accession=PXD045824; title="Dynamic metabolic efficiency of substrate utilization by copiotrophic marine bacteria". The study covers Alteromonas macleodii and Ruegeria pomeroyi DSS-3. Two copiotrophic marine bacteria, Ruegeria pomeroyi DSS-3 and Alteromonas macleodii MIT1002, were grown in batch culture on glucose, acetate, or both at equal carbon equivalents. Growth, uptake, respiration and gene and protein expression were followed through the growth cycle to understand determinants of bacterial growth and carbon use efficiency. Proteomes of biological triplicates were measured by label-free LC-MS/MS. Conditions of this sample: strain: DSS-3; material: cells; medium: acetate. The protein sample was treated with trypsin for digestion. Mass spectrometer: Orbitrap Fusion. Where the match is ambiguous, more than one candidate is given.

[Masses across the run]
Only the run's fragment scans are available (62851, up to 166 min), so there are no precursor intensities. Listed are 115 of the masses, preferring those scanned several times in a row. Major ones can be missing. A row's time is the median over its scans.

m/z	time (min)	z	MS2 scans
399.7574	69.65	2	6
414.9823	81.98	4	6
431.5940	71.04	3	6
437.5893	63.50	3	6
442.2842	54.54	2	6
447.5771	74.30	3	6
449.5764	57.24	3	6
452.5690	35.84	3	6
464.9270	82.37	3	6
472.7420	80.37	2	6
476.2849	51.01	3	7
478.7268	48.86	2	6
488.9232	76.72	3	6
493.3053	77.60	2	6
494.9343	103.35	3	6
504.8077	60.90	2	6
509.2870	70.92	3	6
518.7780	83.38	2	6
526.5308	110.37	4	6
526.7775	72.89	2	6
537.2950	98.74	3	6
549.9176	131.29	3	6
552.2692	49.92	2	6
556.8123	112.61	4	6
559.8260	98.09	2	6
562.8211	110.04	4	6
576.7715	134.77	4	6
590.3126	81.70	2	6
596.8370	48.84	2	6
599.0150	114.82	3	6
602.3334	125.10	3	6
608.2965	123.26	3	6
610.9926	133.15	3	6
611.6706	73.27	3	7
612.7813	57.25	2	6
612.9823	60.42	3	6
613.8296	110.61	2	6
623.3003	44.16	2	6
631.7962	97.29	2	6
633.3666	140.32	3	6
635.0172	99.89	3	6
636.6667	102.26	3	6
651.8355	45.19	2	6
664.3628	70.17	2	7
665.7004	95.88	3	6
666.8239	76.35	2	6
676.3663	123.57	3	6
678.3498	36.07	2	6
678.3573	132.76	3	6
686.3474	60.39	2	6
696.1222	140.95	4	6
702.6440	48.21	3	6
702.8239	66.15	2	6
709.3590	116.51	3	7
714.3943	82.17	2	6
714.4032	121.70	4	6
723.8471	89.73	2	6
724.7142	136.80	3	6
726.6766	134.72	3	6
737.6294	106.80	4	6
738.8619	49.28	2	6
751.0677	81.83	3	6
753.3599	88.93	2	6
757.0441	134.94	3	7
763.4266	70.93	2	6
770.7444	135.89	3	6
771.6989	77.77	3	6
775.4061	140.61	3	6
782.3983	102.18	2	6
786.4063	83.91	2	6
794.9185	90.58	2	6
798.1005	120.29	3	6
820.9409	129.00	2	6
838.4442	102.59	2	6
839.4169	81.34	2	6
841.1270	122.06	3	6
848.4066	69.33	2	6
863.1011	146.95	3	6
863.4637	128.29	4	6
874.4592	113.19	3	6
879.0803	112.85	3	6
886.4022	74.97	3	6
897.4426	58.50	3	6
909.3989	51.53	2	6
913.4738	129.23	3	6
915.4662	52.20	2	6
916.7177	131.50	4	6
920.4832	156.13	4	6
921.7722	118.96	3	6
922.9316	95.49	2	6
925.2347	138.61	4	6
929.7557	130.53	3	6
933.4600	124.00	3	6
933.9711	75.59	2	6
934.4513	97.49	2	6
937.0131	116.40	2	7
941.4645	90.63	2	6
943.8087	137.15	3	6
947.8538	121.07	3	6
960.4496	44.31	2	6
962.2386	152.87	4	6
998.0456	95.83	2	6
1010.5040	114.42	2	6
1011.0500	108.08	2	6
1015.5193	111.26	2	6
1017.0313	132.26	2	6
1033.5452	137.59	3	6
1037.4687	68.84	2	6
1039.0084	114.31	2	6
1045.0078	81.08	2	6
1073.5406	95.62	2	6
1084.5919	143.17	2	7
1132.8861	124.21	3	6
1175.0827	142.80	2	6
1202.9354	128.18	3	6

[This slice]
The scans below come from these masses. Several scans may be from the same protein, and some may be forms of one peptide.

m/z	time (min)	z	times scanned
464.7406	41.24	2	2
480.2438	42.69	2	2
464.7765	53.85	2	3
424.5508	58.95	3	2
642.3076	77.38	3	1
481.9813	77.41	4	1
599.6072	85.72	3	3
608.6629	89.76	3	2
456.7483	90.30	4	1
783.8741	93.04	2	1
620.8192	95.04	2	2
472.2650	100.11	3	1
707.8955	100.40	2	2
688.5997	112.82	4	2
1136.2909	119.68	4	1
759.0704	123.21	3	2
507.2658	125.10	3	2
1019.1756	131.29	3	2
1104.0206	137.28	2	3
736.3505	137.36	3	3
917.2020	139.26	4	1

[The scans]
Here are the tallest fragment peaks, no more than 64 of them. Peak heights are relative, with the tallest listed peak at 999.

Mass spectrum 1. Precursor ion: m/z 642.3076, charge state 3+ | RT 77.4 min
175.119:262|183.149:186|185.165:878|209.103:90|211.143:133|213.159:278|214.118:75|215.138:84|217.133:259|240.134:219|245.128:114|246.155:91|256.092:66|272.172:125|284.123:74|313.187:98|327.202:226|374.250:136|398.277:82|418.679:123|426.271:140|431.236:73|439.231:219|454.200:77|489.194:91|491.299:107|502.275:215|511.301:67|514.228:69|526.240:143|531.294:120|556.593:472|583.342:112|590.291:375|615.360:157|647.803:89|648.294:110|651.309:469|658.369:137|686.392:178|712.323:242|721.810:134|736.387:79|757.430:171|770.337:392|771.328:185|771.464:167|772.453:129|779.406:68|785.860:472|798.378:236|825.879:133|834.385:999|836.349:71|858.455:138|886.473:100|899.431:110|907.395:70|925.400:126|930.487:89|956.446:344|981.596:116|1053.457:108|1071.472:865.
Hits:
#1 GSLPFEDERDFEEARK (probable, 90%)
From: Metallo-beta-lactamase family protein (SPO3036, Q5LP16)
Ions assigned: y13^2+ at 834.39; y13^3+ at 556.59; y12^2+ at 785.86; y9^2+ at 590.29; y11^2+ at 712.32; b3-H2O at 240.13; y3 at 374.25; y13-NH3^2+ at 825.88; int PFED at 489.19; y10^2+ at 647.80; y6 at 779.41
Probably mixed in: AHAEETQSALEAALAQQR, 3+, precursor 641.99. Ions: y1 at 175.12; b2 at 209.10; y3 at 431.24; y4 at 502.28; y5 at 615.36; y6 at 686.39; y7 at 757.43; y8 at 886.47; b9 at 925.40

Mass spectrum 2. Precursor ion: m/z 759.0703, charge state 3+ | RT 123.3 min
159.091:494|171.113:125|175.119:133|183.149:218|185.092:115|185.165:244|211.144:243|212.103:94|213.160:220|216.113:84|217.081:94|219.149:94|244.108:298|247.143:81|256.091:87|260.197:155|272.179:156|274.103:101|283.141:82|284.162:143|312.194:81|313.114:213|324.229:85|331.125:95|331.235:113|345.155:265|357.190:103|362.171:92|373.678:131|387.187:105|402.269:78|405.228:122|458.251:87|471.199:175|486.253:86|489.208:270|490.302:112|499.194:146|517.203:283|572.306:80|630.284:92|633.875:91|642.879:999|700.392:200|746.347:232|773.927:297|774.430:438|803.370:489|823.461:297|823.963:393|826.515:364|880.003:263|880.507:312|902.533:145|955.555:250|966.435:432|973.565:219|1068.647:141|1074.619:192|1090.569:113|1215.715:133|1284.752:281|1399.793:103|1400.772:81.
Hits:
#1 GDTGWIVFDPLTAKETAAAALK (confident, 99%)
From: Metallo-beta-lactamase family protein (SPO3036, Q5LP16)
Ions assigned: y13^2+ at 642.88; imm. W at 159.09; y8 at 774.43; y16^2+ iso1 at 823.96; y17^2+ iso1 at 880.51; int GW at 244.11; y16^2+ at 823.46; y15^2+ at 773.93; b5 at 517.20; y13 at 1284.75; a5 at 489.21; int TGW at 345.16; y17^2+ at 880.00; y10-H2O at 955.56; int IV-CO at 185.17; int PL at 211.14; int IV at 213.16; y10 at 973.57; int PL-CO at 183.15; b4-H2O at 313.11; y14^2+ at 700.39; y11 at 1074.62; y2 at 260.20; b5-H2O at 499.19; y9 at 902.53; y3 at 331.24; int GWI at 357.19; y14 at 1399.79; b3 at 274.10; b4 at 331.13; int DT at 217.08; int VF-CO at 219.15; b6 at 630.28; int VFD at 362.17; y13-H2O^2+ at 633.88; b3-H2O at 256.09; int GW-CO at 216.11; int PLT at 312.19; int VF at 247.14; y4 at 402.27

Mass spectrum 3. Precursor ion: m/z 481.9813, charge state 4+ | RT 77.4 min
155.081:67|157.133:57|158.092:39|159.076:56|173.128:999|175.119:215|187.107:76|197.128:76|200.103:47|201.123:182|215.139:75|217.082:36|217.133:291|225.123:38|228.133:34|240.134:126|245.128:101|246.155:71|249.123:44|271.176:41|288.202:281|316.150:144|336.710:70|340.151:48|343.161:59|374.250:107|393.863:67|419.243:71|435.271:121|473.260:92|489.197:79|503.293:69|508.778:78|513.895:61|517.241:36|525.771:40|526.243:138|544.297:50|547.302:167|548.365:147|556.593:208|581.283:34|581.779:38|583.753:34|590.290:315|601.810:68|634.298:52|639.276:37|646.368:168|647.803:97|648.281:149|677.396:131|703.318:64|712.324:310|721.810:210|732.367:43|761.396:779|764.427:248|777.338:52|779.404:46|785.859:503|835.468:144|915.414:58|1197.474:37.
Same neutral mass as scan 1, in a different charge state and at about the same time. Shared peaks include that scan's y3, y6, y9^2+, y10^2+, y11^2+, y12^2+ and y13^3+.
Hits:
#1 GSLPFEDERDFEEARK (confident, 99%)
From: Metallo-beta-lactamase family protein (SPO3036, Q5LP16)
Ions assigned: y6-H2O at 761.40; y12^2+ at 785.86; y9^2+ at 590.29; y11^2+ at 712.32; y13^3+ at 556.59; b3-H2O at 240.13; y3 at 374.25; y10^2+ at 647.80; int PFED at 489.20; y4 at 503.29; y9^3+ at 393.86; y11-H2O^2+ at 703.32; y12-NH3^2+ at 777.34; y6 at 779.40; y8^2+ at 525.77; y9-NH3^2+ at 581.78; y9-H2O^2+ at 581.28
Probably mixed in: SIDVQMLR, 2+, precursor 481.26. Ions: y1 at 175.12; b2 at 201.12; y2 at 288.20; b3 at 316.15; y3 at 419.24; y4 at 547.30; y5 at 646.37

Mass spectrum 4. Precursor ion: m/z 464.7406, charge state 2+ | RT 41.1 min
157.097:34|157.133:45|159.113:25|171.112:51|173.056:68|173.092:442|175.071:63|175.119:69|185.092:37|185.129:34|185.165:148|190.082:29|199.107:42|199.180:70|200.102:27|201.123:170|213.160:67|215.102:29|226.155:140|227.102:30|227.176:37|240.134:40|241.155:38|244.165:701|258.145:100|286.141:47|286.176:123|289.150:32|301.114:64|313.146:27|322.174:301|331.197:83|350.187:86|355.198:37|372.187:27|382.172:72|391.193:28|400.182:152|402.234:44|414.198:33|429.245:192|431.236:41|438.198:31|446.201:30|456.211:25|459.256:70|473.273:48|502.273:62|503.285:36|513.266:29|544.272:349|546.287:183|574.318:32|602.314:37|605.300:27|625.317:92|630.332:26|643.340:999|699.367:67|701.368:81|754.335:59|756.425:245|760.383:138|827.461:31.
Hits:
#1 N[+0.9840]GIPSGASPK (probable, 95%)
From: Metallo-beta-lactamase family protein (SPO3036, Q5LP16)
Ions assigned: y7 at 643.34; y2 at 244.17; y7^2+ at 322.17; y8 at 756.43; y6 at 546.29; int PSGAS at 400.18; y2-H2O at 226.16; a3 at 258.15; y3 at 331.20; y5 at 459.26; b2 at 173.06; int GI at 171.11; b3 at 286.14; y4 at 402.23; int GIPS at 355.20; int PS at 185.09; int PS-CO at 157.10

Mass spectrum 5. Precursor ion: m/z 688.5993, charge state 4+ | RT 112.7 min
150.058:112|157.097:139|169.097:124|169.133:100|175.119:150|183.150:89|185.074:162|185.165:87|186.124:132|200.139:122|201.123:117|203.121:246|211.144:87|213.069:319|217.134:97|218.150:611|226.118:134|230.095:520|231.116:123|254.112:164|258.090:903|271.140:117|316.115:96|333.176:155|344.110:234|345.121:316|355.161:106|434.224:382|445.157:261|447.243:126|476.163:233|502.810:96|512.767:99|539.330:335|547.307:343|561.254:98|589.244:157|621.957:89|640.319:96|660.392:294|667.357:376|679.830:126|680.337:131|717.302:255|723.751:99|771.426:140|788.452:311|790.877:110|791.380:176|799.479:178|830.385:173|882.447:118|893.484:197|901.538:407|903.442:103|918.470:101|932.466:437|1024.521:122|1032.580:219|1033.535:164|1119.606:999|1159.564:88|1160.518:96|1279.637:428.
Hits: unidentified

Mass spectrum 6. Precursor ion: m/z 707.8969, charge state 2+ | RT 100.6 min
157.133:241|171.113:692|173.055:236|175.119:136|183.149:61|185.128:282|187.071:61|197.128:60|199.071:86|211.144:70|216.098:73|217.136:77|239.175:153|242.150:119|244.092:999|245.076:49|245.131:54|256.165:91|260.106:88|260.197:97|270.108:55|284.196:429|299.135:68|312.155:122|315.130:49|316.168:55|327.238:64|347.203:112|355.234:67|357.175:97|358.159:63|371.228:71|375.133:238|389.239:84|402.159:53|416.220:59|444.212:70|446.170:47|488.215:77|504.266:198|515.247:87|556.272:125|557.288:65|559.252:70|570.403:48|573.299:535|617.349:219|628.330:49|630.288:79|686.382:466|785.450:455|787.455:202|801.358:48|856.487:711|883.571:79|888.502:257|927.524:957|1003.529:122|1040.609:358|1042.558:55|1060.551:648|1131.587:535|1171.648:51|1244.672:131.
Hits:
#1 VALAGDTGIIDELK (probable, 90%)
From: Metallo-beta-lactamase family protein (SPO3036, Q5LP16)
Ions assigned: b2 at 171.11; y10 at 1060.55; y11 at 1131.59; b3 at 284.20; y8 at 888.50; y5 at 617.35; y7 at 787.46; y4 at 504.27; y12 at 1244.67; y9 at 1003.53; int LAG at 242.15; int LAGD at 357.18; y2 at 260.20; int ALA at 256.17; y3 at 389.24; y3-H2O at 371.23; b4 at 355.23; y11-H2O^2+ at 557.29; a4 at 327.24; int IDE at 358.16; b7 at 628.33
Probably mixed in: DGAMLAAVLPETAR, 2+, precursor 707.87. Ions: b2 at 173.06; y1 at 175.12; b3 at 244.09; y3 at 347.20; b4 at 375.13; b5 at 488.22; b6 at 559.25; y5 at 573.30; b7 at 630.29; y6 at 686.38; y7 at 785.45; y8 at 856.49; y9 at 927.52; y10 at 1040.61; y11 at 1171.65

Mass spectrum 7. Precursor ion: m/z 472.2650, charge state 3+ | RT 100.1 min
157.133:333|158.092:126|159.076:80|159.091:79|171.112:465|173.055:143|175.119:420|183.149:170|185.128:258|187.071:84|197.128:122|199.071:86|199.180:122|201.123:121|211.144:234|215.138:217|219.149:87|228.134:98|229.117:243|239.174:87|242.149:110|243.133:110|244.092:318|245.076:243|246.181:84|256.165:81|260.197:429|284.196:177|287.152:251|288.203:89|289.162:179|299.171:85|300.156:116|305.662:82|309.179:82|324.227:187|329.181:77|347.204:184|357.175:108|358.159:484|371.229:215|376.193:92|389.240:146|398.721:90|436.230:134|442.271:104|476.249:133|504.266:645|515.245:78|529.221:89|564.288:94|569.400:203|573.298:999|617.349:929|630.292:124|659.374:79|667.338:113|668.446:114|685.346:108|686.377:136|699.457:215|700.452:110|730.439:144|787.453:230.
The same neutral mass as scan 6, in a different charge state and at about the same time. Shared peaks include scan 6's b2, b3, y2, y3, y4, y5 and y7.
Hits:
#1 VALAGDTGIIDELK (confident, 99%)
From: Metallo-beta-lactamase family protein (SPO3036, Q5LP16)
Ions assigned: y5 at 617.35; y4 at 504.27; int IDE at 358.16; b2 at 171.11; y2 at 260.20; int AGD at 244.09; y7 at 787.45; y3-H2O at 371.23; b3 at 284.20; y3 at 389.24; y6 at 730.44; b8-H2O at 667.34; int LAG at 242.15; int LAGD at 357.18; b8 at 685.35; y5^2+ at 309.18; int ALA at 256.17

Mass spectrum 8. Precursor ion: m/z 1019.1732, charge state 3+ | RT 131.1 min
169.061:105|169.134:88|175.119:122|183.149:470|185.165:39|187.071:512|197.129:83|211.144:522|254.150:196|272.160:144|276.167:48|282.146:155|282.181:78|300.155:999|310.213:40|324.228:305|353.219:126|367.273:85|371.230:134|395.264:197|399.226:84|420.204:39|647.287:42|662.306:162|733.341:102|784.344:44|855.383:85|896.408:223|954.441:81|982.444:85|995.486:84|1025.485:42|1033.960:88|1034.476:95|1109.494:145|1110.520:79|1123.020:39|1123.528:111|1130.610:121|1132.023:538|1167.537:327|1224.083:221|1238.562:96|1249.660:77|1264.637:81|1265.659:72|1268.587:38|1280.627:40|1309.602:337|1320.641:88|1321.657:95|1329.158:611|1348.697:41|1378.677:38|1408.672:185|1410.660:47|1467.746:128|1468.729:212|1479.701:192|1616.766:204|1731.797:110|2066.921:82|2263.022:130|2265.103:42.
Hits:
#1 EGLVPIIAPVGFMDHAVAENVYAGNAMNR (confident, 99%)
From: Metallo-beta-lactamase family protein (SPO3036, Q5LP16)
Ions assigned: b3 at 300.16; y25^2+ at 1329.16; y21^2+ at 1132.02; int PI at 211.14; b2 at 187.07; int PI-CO at 183.15; y12 at 1309.60; y22^2+ at 1167.54; int PII at 324.23; y8 at 896.41; y23^2+ at 1224.08; y15 at 1616.77; int PIIA at 395.26; int PVG at 254.15; y14 at 1479.70; y13 at 1408.67; y6 at 662.31; b3-H2O at 282.15; a3 at 272.16; a4 at 371.23; y21 at 2263.02; y1 at 175.12; y21-NH3^2+ at 1123.53; y16 at 1731.80; b2-H2O at 169.06; y7 at 733.34; y11 at 1238.56; y25-NH3^2+ at 1320.64; int VP-CO at 169.13; y19^2+ at 1033.96; b4 at 399.23; y9 at 995.49; int VP at 197.13; y19 at 2066.92; int IAP at 282.18; int PVGFMD at 647.29; int LVP at 310.21; y24^2+ at 1280.63; y3 at 420.20; y21-H2O^2+ at 1123.02; y26^2+ at 1378.68

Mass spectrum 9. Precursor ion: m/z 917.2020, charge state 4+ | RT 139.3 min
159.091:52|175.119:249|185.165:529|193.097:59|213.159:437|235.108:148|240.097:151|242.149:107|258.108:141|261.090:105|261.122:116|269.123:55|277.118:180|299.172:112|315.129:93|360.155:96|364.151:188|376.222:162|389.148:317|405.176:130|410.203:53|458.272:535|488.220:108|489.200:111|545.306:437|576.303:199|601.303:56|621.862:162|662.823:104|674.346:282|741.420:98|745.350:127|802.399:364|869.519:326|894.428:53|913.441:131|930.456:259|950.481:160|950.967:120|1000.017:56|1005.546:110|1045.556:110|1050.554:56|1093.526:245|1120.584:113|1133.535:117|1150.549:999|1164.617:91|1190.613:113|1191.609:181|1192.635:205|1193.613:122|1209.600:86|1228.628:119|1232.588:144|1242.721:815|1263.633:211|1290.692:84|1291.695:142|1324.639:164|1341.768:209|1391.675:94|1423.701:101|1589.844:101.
Hits:
#1 LVYAEPENQEAKDLLADVFEQIGYQQESPSVR (probable, 90%)
From: Metallo-beta-lactamase family protein (SPO3036, Q5LP16)
Ions assigned: y10 at 1150.55; y4 at 458.27; a2 at 185.17; y5 at 545.31; b2 at 213.16; b7 at 802.40; y6 at 674.35; y8 at 930.46; y1 at 175.12; y9 at 1093.53; y11 at 1263.63; b5 at 576.30; int YAE at 364.15; int FE at 277.12; b3 at 376.22; int QE-H2O at 240.10; int YA at 235.11; int QE at 258.11; y8-NH3 at 913.44; int FEQ at 405.18; int QIG at 299.17; int QI at 242.15; b25-H2O^2+ at 1423.70

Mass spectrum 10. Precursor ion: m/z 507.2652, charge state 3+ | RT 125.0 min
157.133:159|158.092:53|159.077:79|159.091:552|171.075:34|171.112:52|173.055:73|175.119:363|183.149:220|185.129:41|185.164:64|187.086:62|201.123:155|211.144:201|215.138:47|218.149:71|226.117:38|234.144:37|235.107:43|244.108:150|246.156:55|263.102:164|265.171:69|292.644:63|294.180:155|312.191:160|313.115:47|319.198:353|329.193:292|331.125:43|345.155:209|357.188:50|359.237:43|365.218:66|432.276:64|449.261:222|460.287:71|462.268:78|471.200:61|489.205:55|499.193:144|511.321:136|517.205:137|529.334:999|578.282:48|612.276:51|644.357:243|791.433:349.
Relative to scan 2, this peptide measures about 755.42 Da lighter. Shared peaks include that scan's b4 and b5. Shifted by that mass, divided by the ion's charge: that scan's y10 to 218.15 (y2 here), y11 to 319.20 (y3 here), y13 to 529.33 (y5 here), y13^2+ to 265.17 (y5^2+ here).
Hits:
#1 GDTGWIVFDPLTAK (confident, 99%)
From: Metallo-beta-lactamase family protein (SPO3036, Q5LP16)
Ions assigned: y5 at 529.33; imm. W at 159.09; y3 at 319.20; y7 at 791.43; y6 at 644.36; int PL-CO at 183.15; int TGW at 345.16; int PL at 211.14; int FD at 263.10; int PLT at 312.19; int PLT-H2O at 294.18; y2-NH3 at 201.12; int GW at 244.11; b5-H2O at 499.19; b5 at 517.21; y5-H2O at 511.32; int TG at 159.08; b2 at 173.06; y2 at 218.15; y5^2+ at 265.17; y4 at 432.28; a5 at 489.21; b6-H2O at 612.28; int LT at 215.14; b4-H2O at 313.12; int FD-CO at 235.11; b4 at 331.13

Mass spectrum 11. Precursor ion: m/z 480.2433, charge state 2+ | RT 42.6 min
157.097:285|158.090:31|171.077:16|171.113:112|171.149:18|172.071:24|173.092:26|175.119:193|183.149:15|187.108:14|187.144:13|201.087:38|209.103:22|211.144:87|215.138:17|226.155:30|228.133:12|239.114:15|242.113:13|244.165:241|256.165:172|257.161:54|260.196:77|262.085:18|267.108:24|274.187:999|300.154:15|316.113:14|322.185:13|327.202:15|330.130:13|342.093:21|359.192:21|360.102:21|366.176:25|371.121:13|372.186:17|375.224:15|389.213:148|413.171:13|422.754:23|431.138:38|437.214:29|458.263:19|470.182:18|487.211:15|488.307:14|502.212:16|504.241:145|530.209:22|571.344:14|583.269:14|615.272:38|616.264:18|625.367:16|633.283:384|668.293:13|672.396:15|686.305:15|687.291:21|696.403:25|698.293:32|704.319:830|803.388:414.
Hits:
#1 GVVAEDDVR (confident, 99%)
From: Metallo-beta-lactamase family protein (SPO3036, Q5LP16)
Ions assigned: y2 at 274.19; y6 at 704.32; y7 at 803.39; y5 at 633.28; b2 at 157.10; y1 at 175.12; b3 at 256.17; y3 at 389.21; y4 at 504.24; int VA at 171.11; y2-NH3 at 257.16; y5-H2O at 615.27; int AEDD at 431.14; int AE at 201.09; y1-NH3 at 158.09; int AE-CO at 173.09; int EDD-H2O at 342.09; y6-NH3 at 687.29; int EDD at 360.10; y3-NH3 at 372.19; y4-NH3 at 487.21; b4 at 327.20; b7 at 686.31; int VAE at 300.15; int AED at 316.11; int DDV at 330.13; b7-H2O at 668.29

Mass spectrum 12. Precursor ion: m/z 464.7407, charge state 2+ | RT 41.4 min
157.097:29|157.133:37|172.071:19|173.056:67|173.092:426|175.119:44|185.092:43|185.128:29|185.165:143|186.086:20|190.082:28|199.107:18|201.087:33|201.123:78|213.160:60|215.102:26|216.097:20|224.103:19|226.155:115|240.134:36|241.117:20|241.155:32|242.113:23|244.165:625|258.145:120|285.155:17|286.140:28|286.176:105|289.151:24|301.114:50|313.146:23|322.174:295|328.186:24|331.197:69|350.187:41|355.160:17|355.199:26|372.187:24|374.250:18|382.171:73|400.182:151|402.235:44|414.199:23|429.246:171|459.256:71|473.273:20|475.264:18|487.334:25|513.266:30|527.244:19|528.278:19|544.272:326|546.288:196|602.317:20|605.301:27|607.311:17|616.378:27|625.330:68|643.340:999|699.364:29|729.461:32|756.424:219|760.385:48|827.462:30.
Same precursor as scan 4 and at about the same time. Recurring here: scan 4's y2, y3, y4, y5, y6, y7, y7^2+ and y8.
Hits:
#1 N[+0.9840]GIPSGASPK (confident, 98%)
From: Metallo-beta-lactamase family protein (SPO3036, Q5LP16)
Ions assigned: y7 at 643.34; y2 at 244.17; y7^2+ at 322.17; y8 at 756.42; y6 at 546.29; int PSGAS at 400.18; a3 at 258.15; y2-H2O at 226.16; y5 at 459.26; y3 at 331.20; y7-H2O at 625.33; b2 at 173.06; y4 at 402.24; int PS at 185.09; int PS-CO at 157.10; b3 at 286.14; int GIPS at 355.20; int PSG at 242.11; int SGA at 216.10; y6-H2O at 528.28; int PSG-H2O at 224.10; b6 at 527.24

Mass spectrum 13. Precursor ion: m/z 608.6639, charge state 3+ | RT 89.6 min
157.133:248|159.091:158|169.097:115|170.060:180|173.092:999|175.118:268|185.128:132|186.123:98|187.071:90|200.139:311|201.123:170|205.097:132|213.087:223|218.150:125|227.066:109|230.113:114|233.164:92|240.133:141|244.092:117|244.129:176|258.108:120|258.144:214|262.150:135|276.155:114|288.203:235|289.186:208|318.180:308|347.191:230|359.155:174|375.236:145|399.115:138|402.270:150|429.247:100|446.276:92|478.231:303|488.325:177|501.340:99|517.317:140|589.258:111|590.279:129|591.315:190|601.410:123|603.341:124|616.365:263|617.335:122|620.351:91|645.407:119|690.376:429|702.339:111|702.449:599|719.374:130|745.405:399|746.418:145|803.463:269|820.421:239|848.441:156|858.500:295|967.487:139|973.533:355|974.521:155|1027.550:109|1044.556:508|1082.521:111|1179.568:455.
Hits:
#1 KGFIAKPDFTQIMAEK (confident, 99%)
From: Metallo-beta-lactamase family protein (SPO3036, Q5LP16)
Ions assigned: y10 at 1179.57; int GFI at 318.18; y4 at 478.23; y7 at 820.42; y3 at 347.19; y2-H2O at 258.14; y5 at 591.32; y15^2+ at 848.44; b5 at 517.32; y8 at 967.49; y6 at 719.37; b11^2+ at 617.34; b6 at 645.41; b2-NH3 at 169.10; y2 at 276.16; y9 at 1082.52; int PDFTQ at 589.26; b8^2+ at 429.25; b2 at 186.12; b4 at 446.28

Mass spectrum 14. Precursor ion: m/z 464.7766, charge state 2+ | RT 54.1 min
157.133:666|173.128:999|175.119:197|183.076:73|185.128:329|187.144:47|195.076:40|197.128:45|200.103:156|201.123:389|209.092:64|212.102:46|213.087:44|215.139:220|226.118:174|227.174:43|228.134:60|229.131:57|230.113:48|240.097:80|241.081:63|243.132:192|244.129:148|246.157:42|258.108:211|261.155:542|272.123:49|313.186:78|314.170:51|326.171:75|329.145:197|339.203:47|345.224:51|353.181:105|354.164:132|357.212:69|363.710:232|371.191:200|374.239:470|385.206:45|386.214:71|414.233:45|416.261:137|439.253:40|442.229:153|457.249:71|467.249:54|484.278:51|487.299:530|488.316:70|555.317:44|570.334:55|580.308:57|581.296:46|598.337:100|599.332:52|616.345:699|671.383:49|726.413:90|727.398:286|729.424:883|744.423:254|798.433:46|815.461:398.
Hits:
#1 LAQEILNK (confident, 99%)
From: Metallo-beta-lactamase family protein (SPO3036, Q5LP16)
Ions assigned: a2 at 157.13; y2 at 261.16; y3 at 374.24; y7 at 815.46; b2 at 185.13; y6-NH3 at 727.40; y6 at 744.42; y6-H2O^2+ at 363.71; int QEI at 371.19; int AQE at 329.15; b4 at 442.23; y2-NH3 at 244.13; int QEI-H2O at 353.18; y6-H2O at 726.41; b3 at 313.19; y3-NH3 at 357.21; int QEIL at 484.28; y7-NH3 at 798.43; a4 at 414.23; b5 at 555.32
Probably mixed in: TVIEAAVAR, 2+, precursor 465.27. Ions: y1 at 175.12; b2 at 201.12; y2 at 246.16; y3 at 345.22; y4 at 416.26; y5 at 487.30; y7 at 729.42

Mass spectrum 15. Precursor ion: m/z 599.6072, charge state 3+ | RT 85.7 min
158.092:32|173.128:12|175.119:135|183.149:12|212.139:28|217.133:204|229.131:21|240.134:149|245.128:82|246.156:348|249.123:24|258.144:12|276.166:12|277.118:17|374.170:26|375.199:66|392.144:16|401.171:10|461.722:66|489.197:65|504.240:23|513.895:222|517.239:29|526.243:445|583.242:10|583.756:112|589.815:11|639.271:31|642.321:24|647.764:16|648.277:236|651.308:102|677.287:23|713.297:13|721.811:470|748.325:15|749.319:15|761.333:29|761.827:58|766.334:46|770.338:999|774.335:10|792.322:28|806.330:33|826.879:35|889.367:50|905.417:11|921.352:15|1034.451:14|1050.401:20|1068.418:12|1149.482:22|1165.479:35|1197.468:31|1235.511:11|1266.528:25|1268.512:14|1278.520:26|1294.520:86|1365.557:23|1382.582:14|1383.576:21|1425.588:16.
Against scan 3, this peptide measures about 128.10 Da lighter. Shifted by that mass, divided by the ion's charge: scan 3's y3 to 246.16 (y2 here), y4 to 375.20 (y3 here), y6 to 651.31 (y5 here), y8^2+ to 461.72 (y7^2+ here), y9^2+ to 526.24 (y8^2+ here).
Hits:
#1 GSLPFEDERDFEEAR (confident, 99%)
From: Metallo-beta-lactamase family protein (SPO3036, Q5LP16)
Ions assigned: y12^2+ at 770.34; y11^2+ at 721.81; y8^2+ at 526.24; y2 at 246.16; y10^2+ at 648.28; y12^3+ at 513.90; int PF-CO at 217.13; b3-H2O at 240.13; y1 at 175.12; y9^2+ at 583.76; y5 at 651.31; int PF at 245.13; y7^2+ at 461.72; y3 at 375.20; int PFED at 489.20; y12-NH3^2+ at 761.83; y6 at 766.33; y13^2+ at 826.88; y1-NH3 at 158.09; y10-H2O^2+ at 639.27; y12-H2O^2+ at 761.33; y8-H2O^2+ at 517.24; int PFE at 374.17; y10-NH3 at 1278.52; int FE-CO at 249.12; y4 at 504.24; y9-NH3 at 1149.48; y2-NH3 at 229.13; int FE at 277.12; int FED at 392.14; y11-NH3 at 1425.59; y6-H2O at 748.33; y8-NH3 at 1034.45; y11-NH3^2+ at 713.30; b3 at 258.14; y7-NH3 at 905.42; int PFEDER at 774.34

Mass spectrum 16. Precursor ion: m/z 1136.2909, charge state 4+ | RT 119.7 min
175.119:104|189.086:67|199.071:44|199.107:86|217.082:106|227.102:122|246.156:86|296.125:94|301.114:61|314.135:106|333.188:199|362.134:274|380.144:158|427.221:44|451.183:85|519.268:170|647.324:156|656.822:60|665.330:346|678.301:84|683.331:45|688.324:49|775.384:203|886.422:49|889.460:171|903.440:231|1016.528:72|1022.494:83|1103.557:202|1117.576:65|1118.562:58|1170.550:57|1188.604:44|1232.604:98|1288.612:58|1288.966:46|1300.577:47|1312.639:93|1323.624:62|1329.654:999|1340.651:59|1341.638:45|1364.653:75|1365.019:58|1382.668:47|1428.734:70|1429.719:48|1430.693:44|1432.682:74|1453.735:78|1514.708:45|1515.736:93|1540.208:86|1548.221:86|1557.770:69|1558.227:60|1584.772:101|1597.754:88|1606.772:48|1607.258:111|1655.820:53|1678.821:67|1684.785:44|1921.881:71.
Hits:
#1 DTYANLNN[+0.9840]GVLHLANQGVTINEMHNEYSVPESLQQQWSAR (unlikely, 35%)
#2 DTYANLNNGVLHLAN[+0.9840]QGVTINEMHNEYSVPESLQQQWSAR (unlikely, 15%)
#3 DTYANLNNGVLHLANQGVTINEMHNEYSVPESLQQQWSAR picked at isotope +1 (unlikely, 10%)
#4 DTYANLNNGVLHLANQGVTIN[+0.9840]EMHNEYSVPESLQQQWSAR (unlikely, 10%)
#5 other (unlikely, 30%)
From: Metallo-beta-lactamase family protein (SPO3036, Q5LP16), if the peptide is right
Ions assigned (first sequence): y11 at 1329.65; y11^2+ at 665.33; b3-H2O at 362.13; y7 at 903.44; y6 at 775.38; y9 at 1103.56; y3 at 333.19; y4 at 519.27; b3 at 380.14; y5 at 647.32; int PE at 227.10; b29^2+ at 1607.26; int PES at 314.14; b2 at 217.08; y1 at 175.12; y10 at 1232.60; int PES-H2O at 296.13; y11-NH3 at 1312.64; y13 at 1515.74; y2 at 246.16; int PE-CO at 199.11; b4 at 451.18; b6 at 678.30; y36^3+ at 1364.65; b26^2+ at 1432.68; y8 at 1016.53; y16 at 1921.88; y12 at 1428.73; y14 at 1678.82; a2 at 189.09; y11-NH3^2+ at 656.82; y7-NH3 at 886.42; y28-NH3^2+ at 1606.77; y34^3+ at 1288.97; int PESLQQ at 683.33; y26-NH3^2+ at 1514.71; b2-H2O at 199.07; int PESL at 427.22

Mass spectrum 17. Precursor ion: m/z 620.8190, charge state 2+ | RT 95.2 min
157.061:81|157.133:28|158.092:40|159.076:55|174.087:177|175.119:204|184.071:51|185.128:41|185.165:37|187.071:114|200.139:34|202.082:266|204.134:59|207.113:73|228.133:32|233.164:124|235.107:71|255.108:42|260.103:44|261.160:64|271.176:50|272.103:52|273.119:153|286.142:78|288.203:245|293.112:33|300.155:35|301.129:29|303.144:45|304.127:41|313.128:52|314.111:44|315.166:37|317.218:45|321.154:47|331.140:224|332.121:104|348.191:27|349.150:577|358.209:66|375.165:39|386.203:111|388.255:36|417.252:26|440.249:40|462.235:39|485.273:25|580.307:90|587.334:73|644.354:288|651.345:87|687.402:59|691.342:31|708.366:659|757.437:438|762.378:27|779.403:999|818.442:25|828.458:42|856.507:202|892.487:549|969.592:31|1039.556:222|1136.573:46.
Hits:
#1 NSFLAGAYELR (confident, 99%)
From: Metallo-beta-lactamase family protein (SPO3036, Q5LP16)
Ions assigned: y7 at 779.40; y6 at 708.37; b3 at 349.15; y8 at 892.49; b2 at 202.08; y2 at 288.20; b3-H2O at 331.14; y9 at 1039.56; y1 at 175.12; a2 at 174.09; int FL-CO at 233.16; b3-NH3 at 332.12; y4 at 580.31; y5 at 651.35; int SF-CO at 207.11; int SF at 235.11; int FL at 261.16; b2-H2O at 184.07; y2-NH3 at 271.18; a3 at 321.15; int LA at 185.13; y1-NH3 at 158.09; b4 at 462.24; int YE at 293.11; y6-NH3 at 691.34; int LA-CO at 157.13; int SFL at 348.19; y7-NH3 at 762.38

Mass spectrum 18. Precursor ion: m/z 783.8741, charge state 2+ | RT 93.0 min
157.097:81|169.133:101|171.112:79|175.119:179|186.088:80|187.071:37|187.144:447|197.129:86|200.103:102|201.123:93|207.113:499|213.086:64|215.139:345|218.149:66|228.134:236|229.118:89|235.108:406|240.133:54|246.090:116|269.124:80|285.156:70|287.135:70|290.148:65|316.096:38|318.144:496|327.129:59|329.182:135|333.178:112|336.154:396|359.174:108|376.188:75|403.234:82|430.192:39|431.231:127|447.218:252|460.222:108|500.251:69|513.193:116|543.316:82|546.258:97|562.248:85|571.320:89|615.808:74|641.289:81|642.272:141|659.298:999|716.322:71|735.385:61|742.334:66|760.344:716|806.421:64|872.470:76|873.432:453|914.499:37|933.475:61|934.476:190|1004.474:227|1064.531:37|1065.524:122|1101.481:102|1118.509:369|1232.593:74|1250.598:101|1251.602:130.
Hits:
#1 SFTINMITPDNGEK (confident, 99%)
From: Metallo-beta-lactamase family protein (SPO3036, Q5LP16)
Ions assigned: y6 at 659.30; y7 at 760.34; a2 at 207.11; b3-H2O at 318.14; y8 at 873.43; int TI-CO at 187.14; b2 at 235.11; b3 at 336.15; y10 at 1118.51; int TI at 215.14; y4 at 447.22; int IN at 228.13; y9 at 1004.47; y6-NH3 at 642.27; int TIN at 329.18; b4-H2O at 431.23; int NM at 246.09; int PDNGE at 513.19; y3 at 333.18; int TINM at 460.22; int INM at 359.17; y10-NH3 at 1101.48; b5-NH3 at 546.26; int TI-H2O at 197.13; y5 at 562.25; y6-H2O at 641.29; y7-H2O at 742.33; int PD at 213.09; int PDN at 327.13; y4-NH3 at 430.19; int GE at 187.07

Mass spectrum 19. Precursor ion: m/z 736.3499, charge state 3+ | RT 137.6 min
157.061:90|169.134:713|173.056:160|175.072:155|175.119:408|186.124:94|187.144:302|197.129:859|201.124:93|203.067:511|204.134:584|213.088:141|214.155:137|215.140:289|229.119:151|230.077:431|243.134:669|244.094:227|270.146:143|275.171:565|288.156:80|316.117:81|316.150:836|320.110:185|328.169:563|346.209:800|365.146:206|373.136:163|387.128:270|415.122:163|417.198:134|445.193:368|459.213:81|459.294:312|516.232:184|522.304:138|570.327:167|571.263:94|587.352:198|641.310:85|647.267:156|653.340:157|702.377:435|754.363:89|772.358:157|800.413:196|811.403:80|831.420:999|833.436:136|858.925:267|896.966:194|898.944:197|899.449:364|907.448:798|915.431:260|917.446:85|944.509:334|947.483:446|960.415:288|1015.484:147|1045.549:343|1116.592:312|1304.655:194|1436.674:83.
Hits:
#1 SDLEPVMMGMATIEDQIAAGK (confident, 99%)
From: Metallo-beta-lactamase family protein (SPO3036, Q5LP16)
Ions assigned: y8 at 831.42; int PV at 197.13; b3 at 316.15; y4 at 346.21; int PV-CO at 169.13; int LE at 243.13; y2 at 204.13; y3 at 275.17; int PVM at 328.17; b2 at 203.07; y7 at 702.38; b4 at 445.19; y10 at 1045.55; y9 at 944.51; y11 at 1116.59; y5 at 459.29; int TI-CO at 187.14; int TI at 215.14; b9 at 960.42; int DQ at 244.09; y6 at 587.35; y13 at 1304.66; int MMG at 320.11; int PVMMG at 516.23; y6-NH3 at 570.33; int EDQ at 373.14; b7 at 772.36; int PVMMGM at 647.27; a2 at 175.07; int DL at 229.12; a4 at 417.20; y2-H2O at 186.12; int DL-CO at 201.12; b6 at 641.31; int PVMM at 459.21; a3 at 288.16

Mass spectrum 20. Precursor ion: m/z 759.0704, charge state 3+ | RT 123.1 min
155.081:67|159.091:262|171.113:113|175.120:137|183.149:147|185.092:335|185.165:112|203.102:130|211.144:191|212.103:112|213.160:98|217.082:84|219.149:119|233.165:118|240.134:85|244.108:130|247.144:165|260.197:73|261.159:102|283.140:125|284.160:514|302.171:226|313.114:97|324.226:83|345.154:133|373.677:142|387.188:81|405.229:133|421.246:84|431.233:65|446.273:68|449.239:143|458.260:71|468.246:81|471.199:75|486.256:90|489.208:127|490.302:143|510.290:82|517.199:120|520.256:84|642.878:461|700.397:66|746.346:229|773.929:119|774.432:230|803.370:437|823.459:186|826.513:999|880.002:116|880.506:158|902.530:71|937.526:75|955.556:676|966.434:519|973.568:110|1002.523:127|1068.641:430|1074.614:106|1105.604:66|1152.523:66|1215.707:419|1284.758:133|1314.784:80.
The same precursor as scan 2 and at about the same time. The peaks in common include scan 2's y10, y11, y13, y13^2+, y14^2+, y15^2+, y16^2+ and y17^2+.
Hits:
#1 GDTGWIVFDPLTAKETAAAALK (probable, 90%)
From: Metallo-beta-lactamase family protein (SPO3036, Q5LP16)
Ions assigned: y10-H2O at 955.56; y13^2+ at 642.88; imm. W at 159.09; y8 at 774.43; y16^2+ at 823.46; y17^2+ iso1 at 880.51; int TGW at 345.15; y13 at 1284.76; a5 at 489.21; b5 at 517.20; y15^2+ at 773.93; y17^2+ at 880.00; y10 at 973.57; y11 at 1074.61; b4-H2O at 313.11; y2 at 260.20; y9 at 902.53; y14^2+ at 700.40
Probably mixed in: TTVFIEPVALALSR, 2+, precursor 758.94. Ions: y1 at 175.12; b2 at 203.10; b3 at 302.17; y4 at 446.27; b4 at 449.24; y8 at 826.51; y10 at 1068.64; y11 at 1215.71; y12 at 1314.78

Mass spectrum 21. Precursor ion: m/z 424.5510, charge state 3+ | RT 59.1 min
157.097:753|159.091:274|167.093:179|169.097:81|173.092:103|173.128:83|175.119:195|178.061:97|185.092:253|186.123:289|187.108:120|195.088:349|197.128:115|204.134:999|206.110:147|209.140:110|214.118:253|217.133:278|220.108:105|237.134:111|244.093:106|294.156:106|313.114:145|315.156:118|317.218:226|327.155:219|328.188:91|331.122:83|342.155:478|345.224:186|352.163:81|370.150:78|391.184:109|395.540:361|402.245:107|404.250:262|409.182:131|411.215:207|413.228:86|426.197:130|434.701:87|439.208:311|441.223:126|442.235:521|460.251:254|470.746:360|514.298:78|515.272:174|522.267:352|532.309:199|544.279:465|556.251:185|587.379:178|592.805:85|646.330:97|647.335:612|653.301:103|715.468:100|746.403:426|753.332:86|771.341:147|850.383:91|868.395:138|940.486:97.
Hits:
#1 SPFGHVDQSIGK (confident, 99%)
From: Metallo-beta-lactamase family protein (SPO3036, Q5LP16)
Ions assigned: y2 at 204.13; a2 at 157.10; y6 at 647.34; y8^2+ at 442.24; int FGH at 342.16; y10^2+ at 544.28; y7 at 746.40; y11^3+ at 395.54; y9^2+ at 470.75; int GH at 195.09; int PFGH at 439.21; y2-H2O at 186.12; y4 at 404.25; b2 at 185.09; y3 at 317.22; y5 at 532.31; int GH-CO at 167.09; int DQS-H2O at 313.11; b8 at 868.40; int GHVD at 409.18; int FGHV at 441.22; y2-NH3 at 187.11; int HV at 237.13; int HV-CO at 209.14; int GHV at 294.16; int DQ at 244.09; int PFGHVD at 653.30; y9 at 940.49; b8-H2O at 850.38; b8^2+ at 434.70; y11^2+ at 592.81; int DQS at 331.12; int HVD at 352.16; y5-H2O at 514.30

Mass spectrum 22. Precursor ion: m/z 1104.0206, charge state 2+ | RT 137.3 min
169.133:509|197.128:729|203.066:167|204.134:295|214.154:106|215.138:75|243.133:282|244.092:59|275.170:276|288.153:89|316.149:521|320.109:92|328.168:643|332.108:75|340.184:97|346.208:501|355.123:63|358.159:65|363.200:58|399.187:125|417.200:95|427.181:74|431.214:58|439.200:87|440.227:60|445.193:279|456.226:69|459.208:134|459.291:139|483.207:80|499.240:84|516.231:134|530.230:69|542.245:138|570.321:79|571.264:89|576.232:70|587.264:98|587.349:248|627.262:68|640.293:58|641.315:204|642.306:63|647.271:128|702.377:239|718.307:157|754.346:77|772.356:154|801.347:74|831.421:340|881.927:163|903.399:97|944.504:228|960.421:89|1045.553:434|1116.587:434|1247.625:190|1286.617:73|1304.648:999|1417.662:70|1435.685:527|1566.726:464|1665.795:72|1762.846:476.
Same neutral mass as scan 19, in a different charge state and at about the same time. The peaks in common include that scan's y5, y6, y7, y8, y9, y10, y11 and y13.
Hits:
#1 SDLEPVMMGMATIEDQIAAGK (confident, 99%)
From: Metallo-beta-lactamase family protein (SPO3036, Q5LP16)
Ions assigned: y13 at 1304.65; int PV at 197.13; int PVM at 328.17; y14 at 1435.69; b3 at 316.15; int PV-CO at 169.13; y4 at 346.21; y17 at 1762.85; y15 at 1566.73; y10 at 1045.55; y11 at 1116.59; y8 at 831.42; y2 at 204.13; int LE at 243.13; b4 at 445.19; y3 at 275.17; y6 at 587.35; y7 at 702.38; y9 at 944.50; b6 at 641.32; y12 at 1247.63; b2 at 203.07; y17^2+ at 881.93; b7 at 772.36; y5 at 459.29; b5 at 542.25; int PVMMG at 516.23; int PVMM at 459.21; int PVMMGM at 647.27; int LEP at 340.18; b8 at 903.40; a4 at 417.20; int MMG at 320.11; a3 at 288.15; b9 at 960.42; y6-NH3 at 570.32; b7-H2O at 754.35; int TI at 215.14; b4-H2O at 427.18; y16 at 1665.80; int DLE at 358.16; int DQ at 244.09

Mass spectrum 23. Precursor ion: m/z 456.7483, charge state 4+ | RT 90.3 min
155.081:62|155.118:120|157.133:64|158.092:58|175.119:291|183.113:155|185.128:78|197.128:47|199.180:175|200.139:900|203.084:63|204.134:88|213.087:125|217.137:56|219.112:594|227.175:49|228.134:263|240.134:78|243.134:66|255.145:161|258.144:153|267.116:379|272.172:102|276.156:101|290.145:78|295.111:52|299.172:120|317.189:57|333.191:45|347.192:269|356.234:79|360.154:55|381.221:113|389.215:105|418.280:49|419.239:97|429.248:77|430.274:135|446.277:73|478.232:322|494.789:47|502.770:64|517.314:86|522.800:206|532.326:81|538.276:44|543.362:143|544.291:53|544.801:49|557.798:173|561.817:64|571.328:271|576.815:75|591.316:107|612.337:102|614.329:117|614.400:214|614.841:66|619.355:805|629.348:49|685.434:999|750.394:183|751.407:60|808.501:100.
Same neutral mass as scan 13, in a different charge state. The peaks in common include that scan's b4, b5, b8^2+, y2, y3, y4 and y5.
Hits:
#1 KGFIAKPDFTQIMAEK (probable, 90%)
From: Metallo-beta-lactamase family protein (SPO3036, Q5LP16)
Ions assigned: y4 at 478.23; y3 at 347.19; y2-H2O at 258.14; y5 at 591.32; y2 at 276.16; b5 at 517.31; b8^2+ at 429.25; b4 at 446.28; b3-H2O^2+ at 158.09; a4 at 418.28; b3 at 333.19

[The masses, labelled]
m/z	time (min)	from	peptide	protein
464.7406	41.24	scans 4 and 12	N[+0.9840]GIPSGASPK	Metallo-beta-lactamase family protein (Q5LP16)
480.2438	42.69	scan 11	GVVAEDDVR	Metallo-beta-lactamase family protein (Q5LP16)
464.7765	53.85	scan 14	LAQEILNK	Metallo-beta-lactamase family protein (Q5LP16)
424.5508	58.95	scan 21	SPFGHVDQSIGK	Metallo-beta-lactamase family protein (Q5LP16)
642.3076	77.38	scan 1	GSLPFEDERDFEEARK	Metallo-beta-lactamase family protein (Q5LP16)
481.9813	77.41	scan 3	GSLPFEDERDFEEARK	Metallo-beta-lactamase family protein (Q5LP16)
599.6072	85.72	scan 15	GSLPFEDERDFEEAR	Metallo-beta-lactamase family protein (Q5LP16)
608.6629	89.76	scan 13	KGFIAKPDFTQIMAEK	Metallo-beta-lactamase family protein (Q5LP16)
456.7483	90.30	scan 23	KGFIAKPDFTQIMAEK	Metallo-beta-lactamase family protein (Q5LP16)
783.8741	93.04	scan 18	SFTINMITPDNGEK	Metallo-beta-lactamase family protein (Q5LP16)
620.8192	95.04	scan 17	NSFLAGAYELR	Metallo-beta-lactamase family protein (Q5LP16)
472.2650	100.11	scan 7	VALAGDTGIIDELK	Metallo-beta-lactamase family protein (Q5LP16)
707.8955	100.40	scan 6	VALAGDTGIIDELK	Metallo-beta-lactamase family protein (Q5LP16)
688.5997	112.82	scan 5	unknown	-
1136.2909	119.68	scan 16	DTYANLNN[+0.9840]GVLHLANQGVTINEMHNEYSVPESLQQQWSAR (only a guess)	Metallo-beta-lactamase family protein (Q5LP16), if the peptide is right
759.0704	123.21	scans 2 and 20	GDTGWIVFDPLTAKETAAAALK	Metallo-beta-lactamase family protein (Q5LP16)
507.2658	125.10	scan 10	GDTGWIVFDPLTAK	Metallo-beta-lactamase family protein (Q5LP16)
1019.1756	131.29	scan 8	EGLVPIIAPVGFMDHAVAENVYAGNAMNR	Metallo-beta-lactamase family protein (Q5LP16)
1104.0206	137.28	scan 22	SDLEPVMMGMATIEDQIAAGK	Metallo-beta-lactamase family protein (Q5LP16)
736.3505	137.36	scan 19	SDLEPVMMGMATIEDQIAAGK	Metallo-beta-lactamase family protein (Q5LP16)
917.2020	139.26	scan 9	LVYAEPENQEAKDLLADVFEQIGYQQESPSVR	Metallo-beta-lactamase family protein (Q5LP16)

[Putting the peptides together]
- Scans 1, 2, 3, 4, 6, 7, 8, 9, 10, 11, 12, 13, 14, 15, 17, 18, 19, 20, 21, 22 and 23: 15 peptides of Metallo-beta-lactamase family protein (SPO3036, Q5LP16). These scans cover residues 49-79, 141-162, 191-228, 241-252, 478-538, 570-583 and 613-647 of its 686 residues. Scan 16 may belong here too.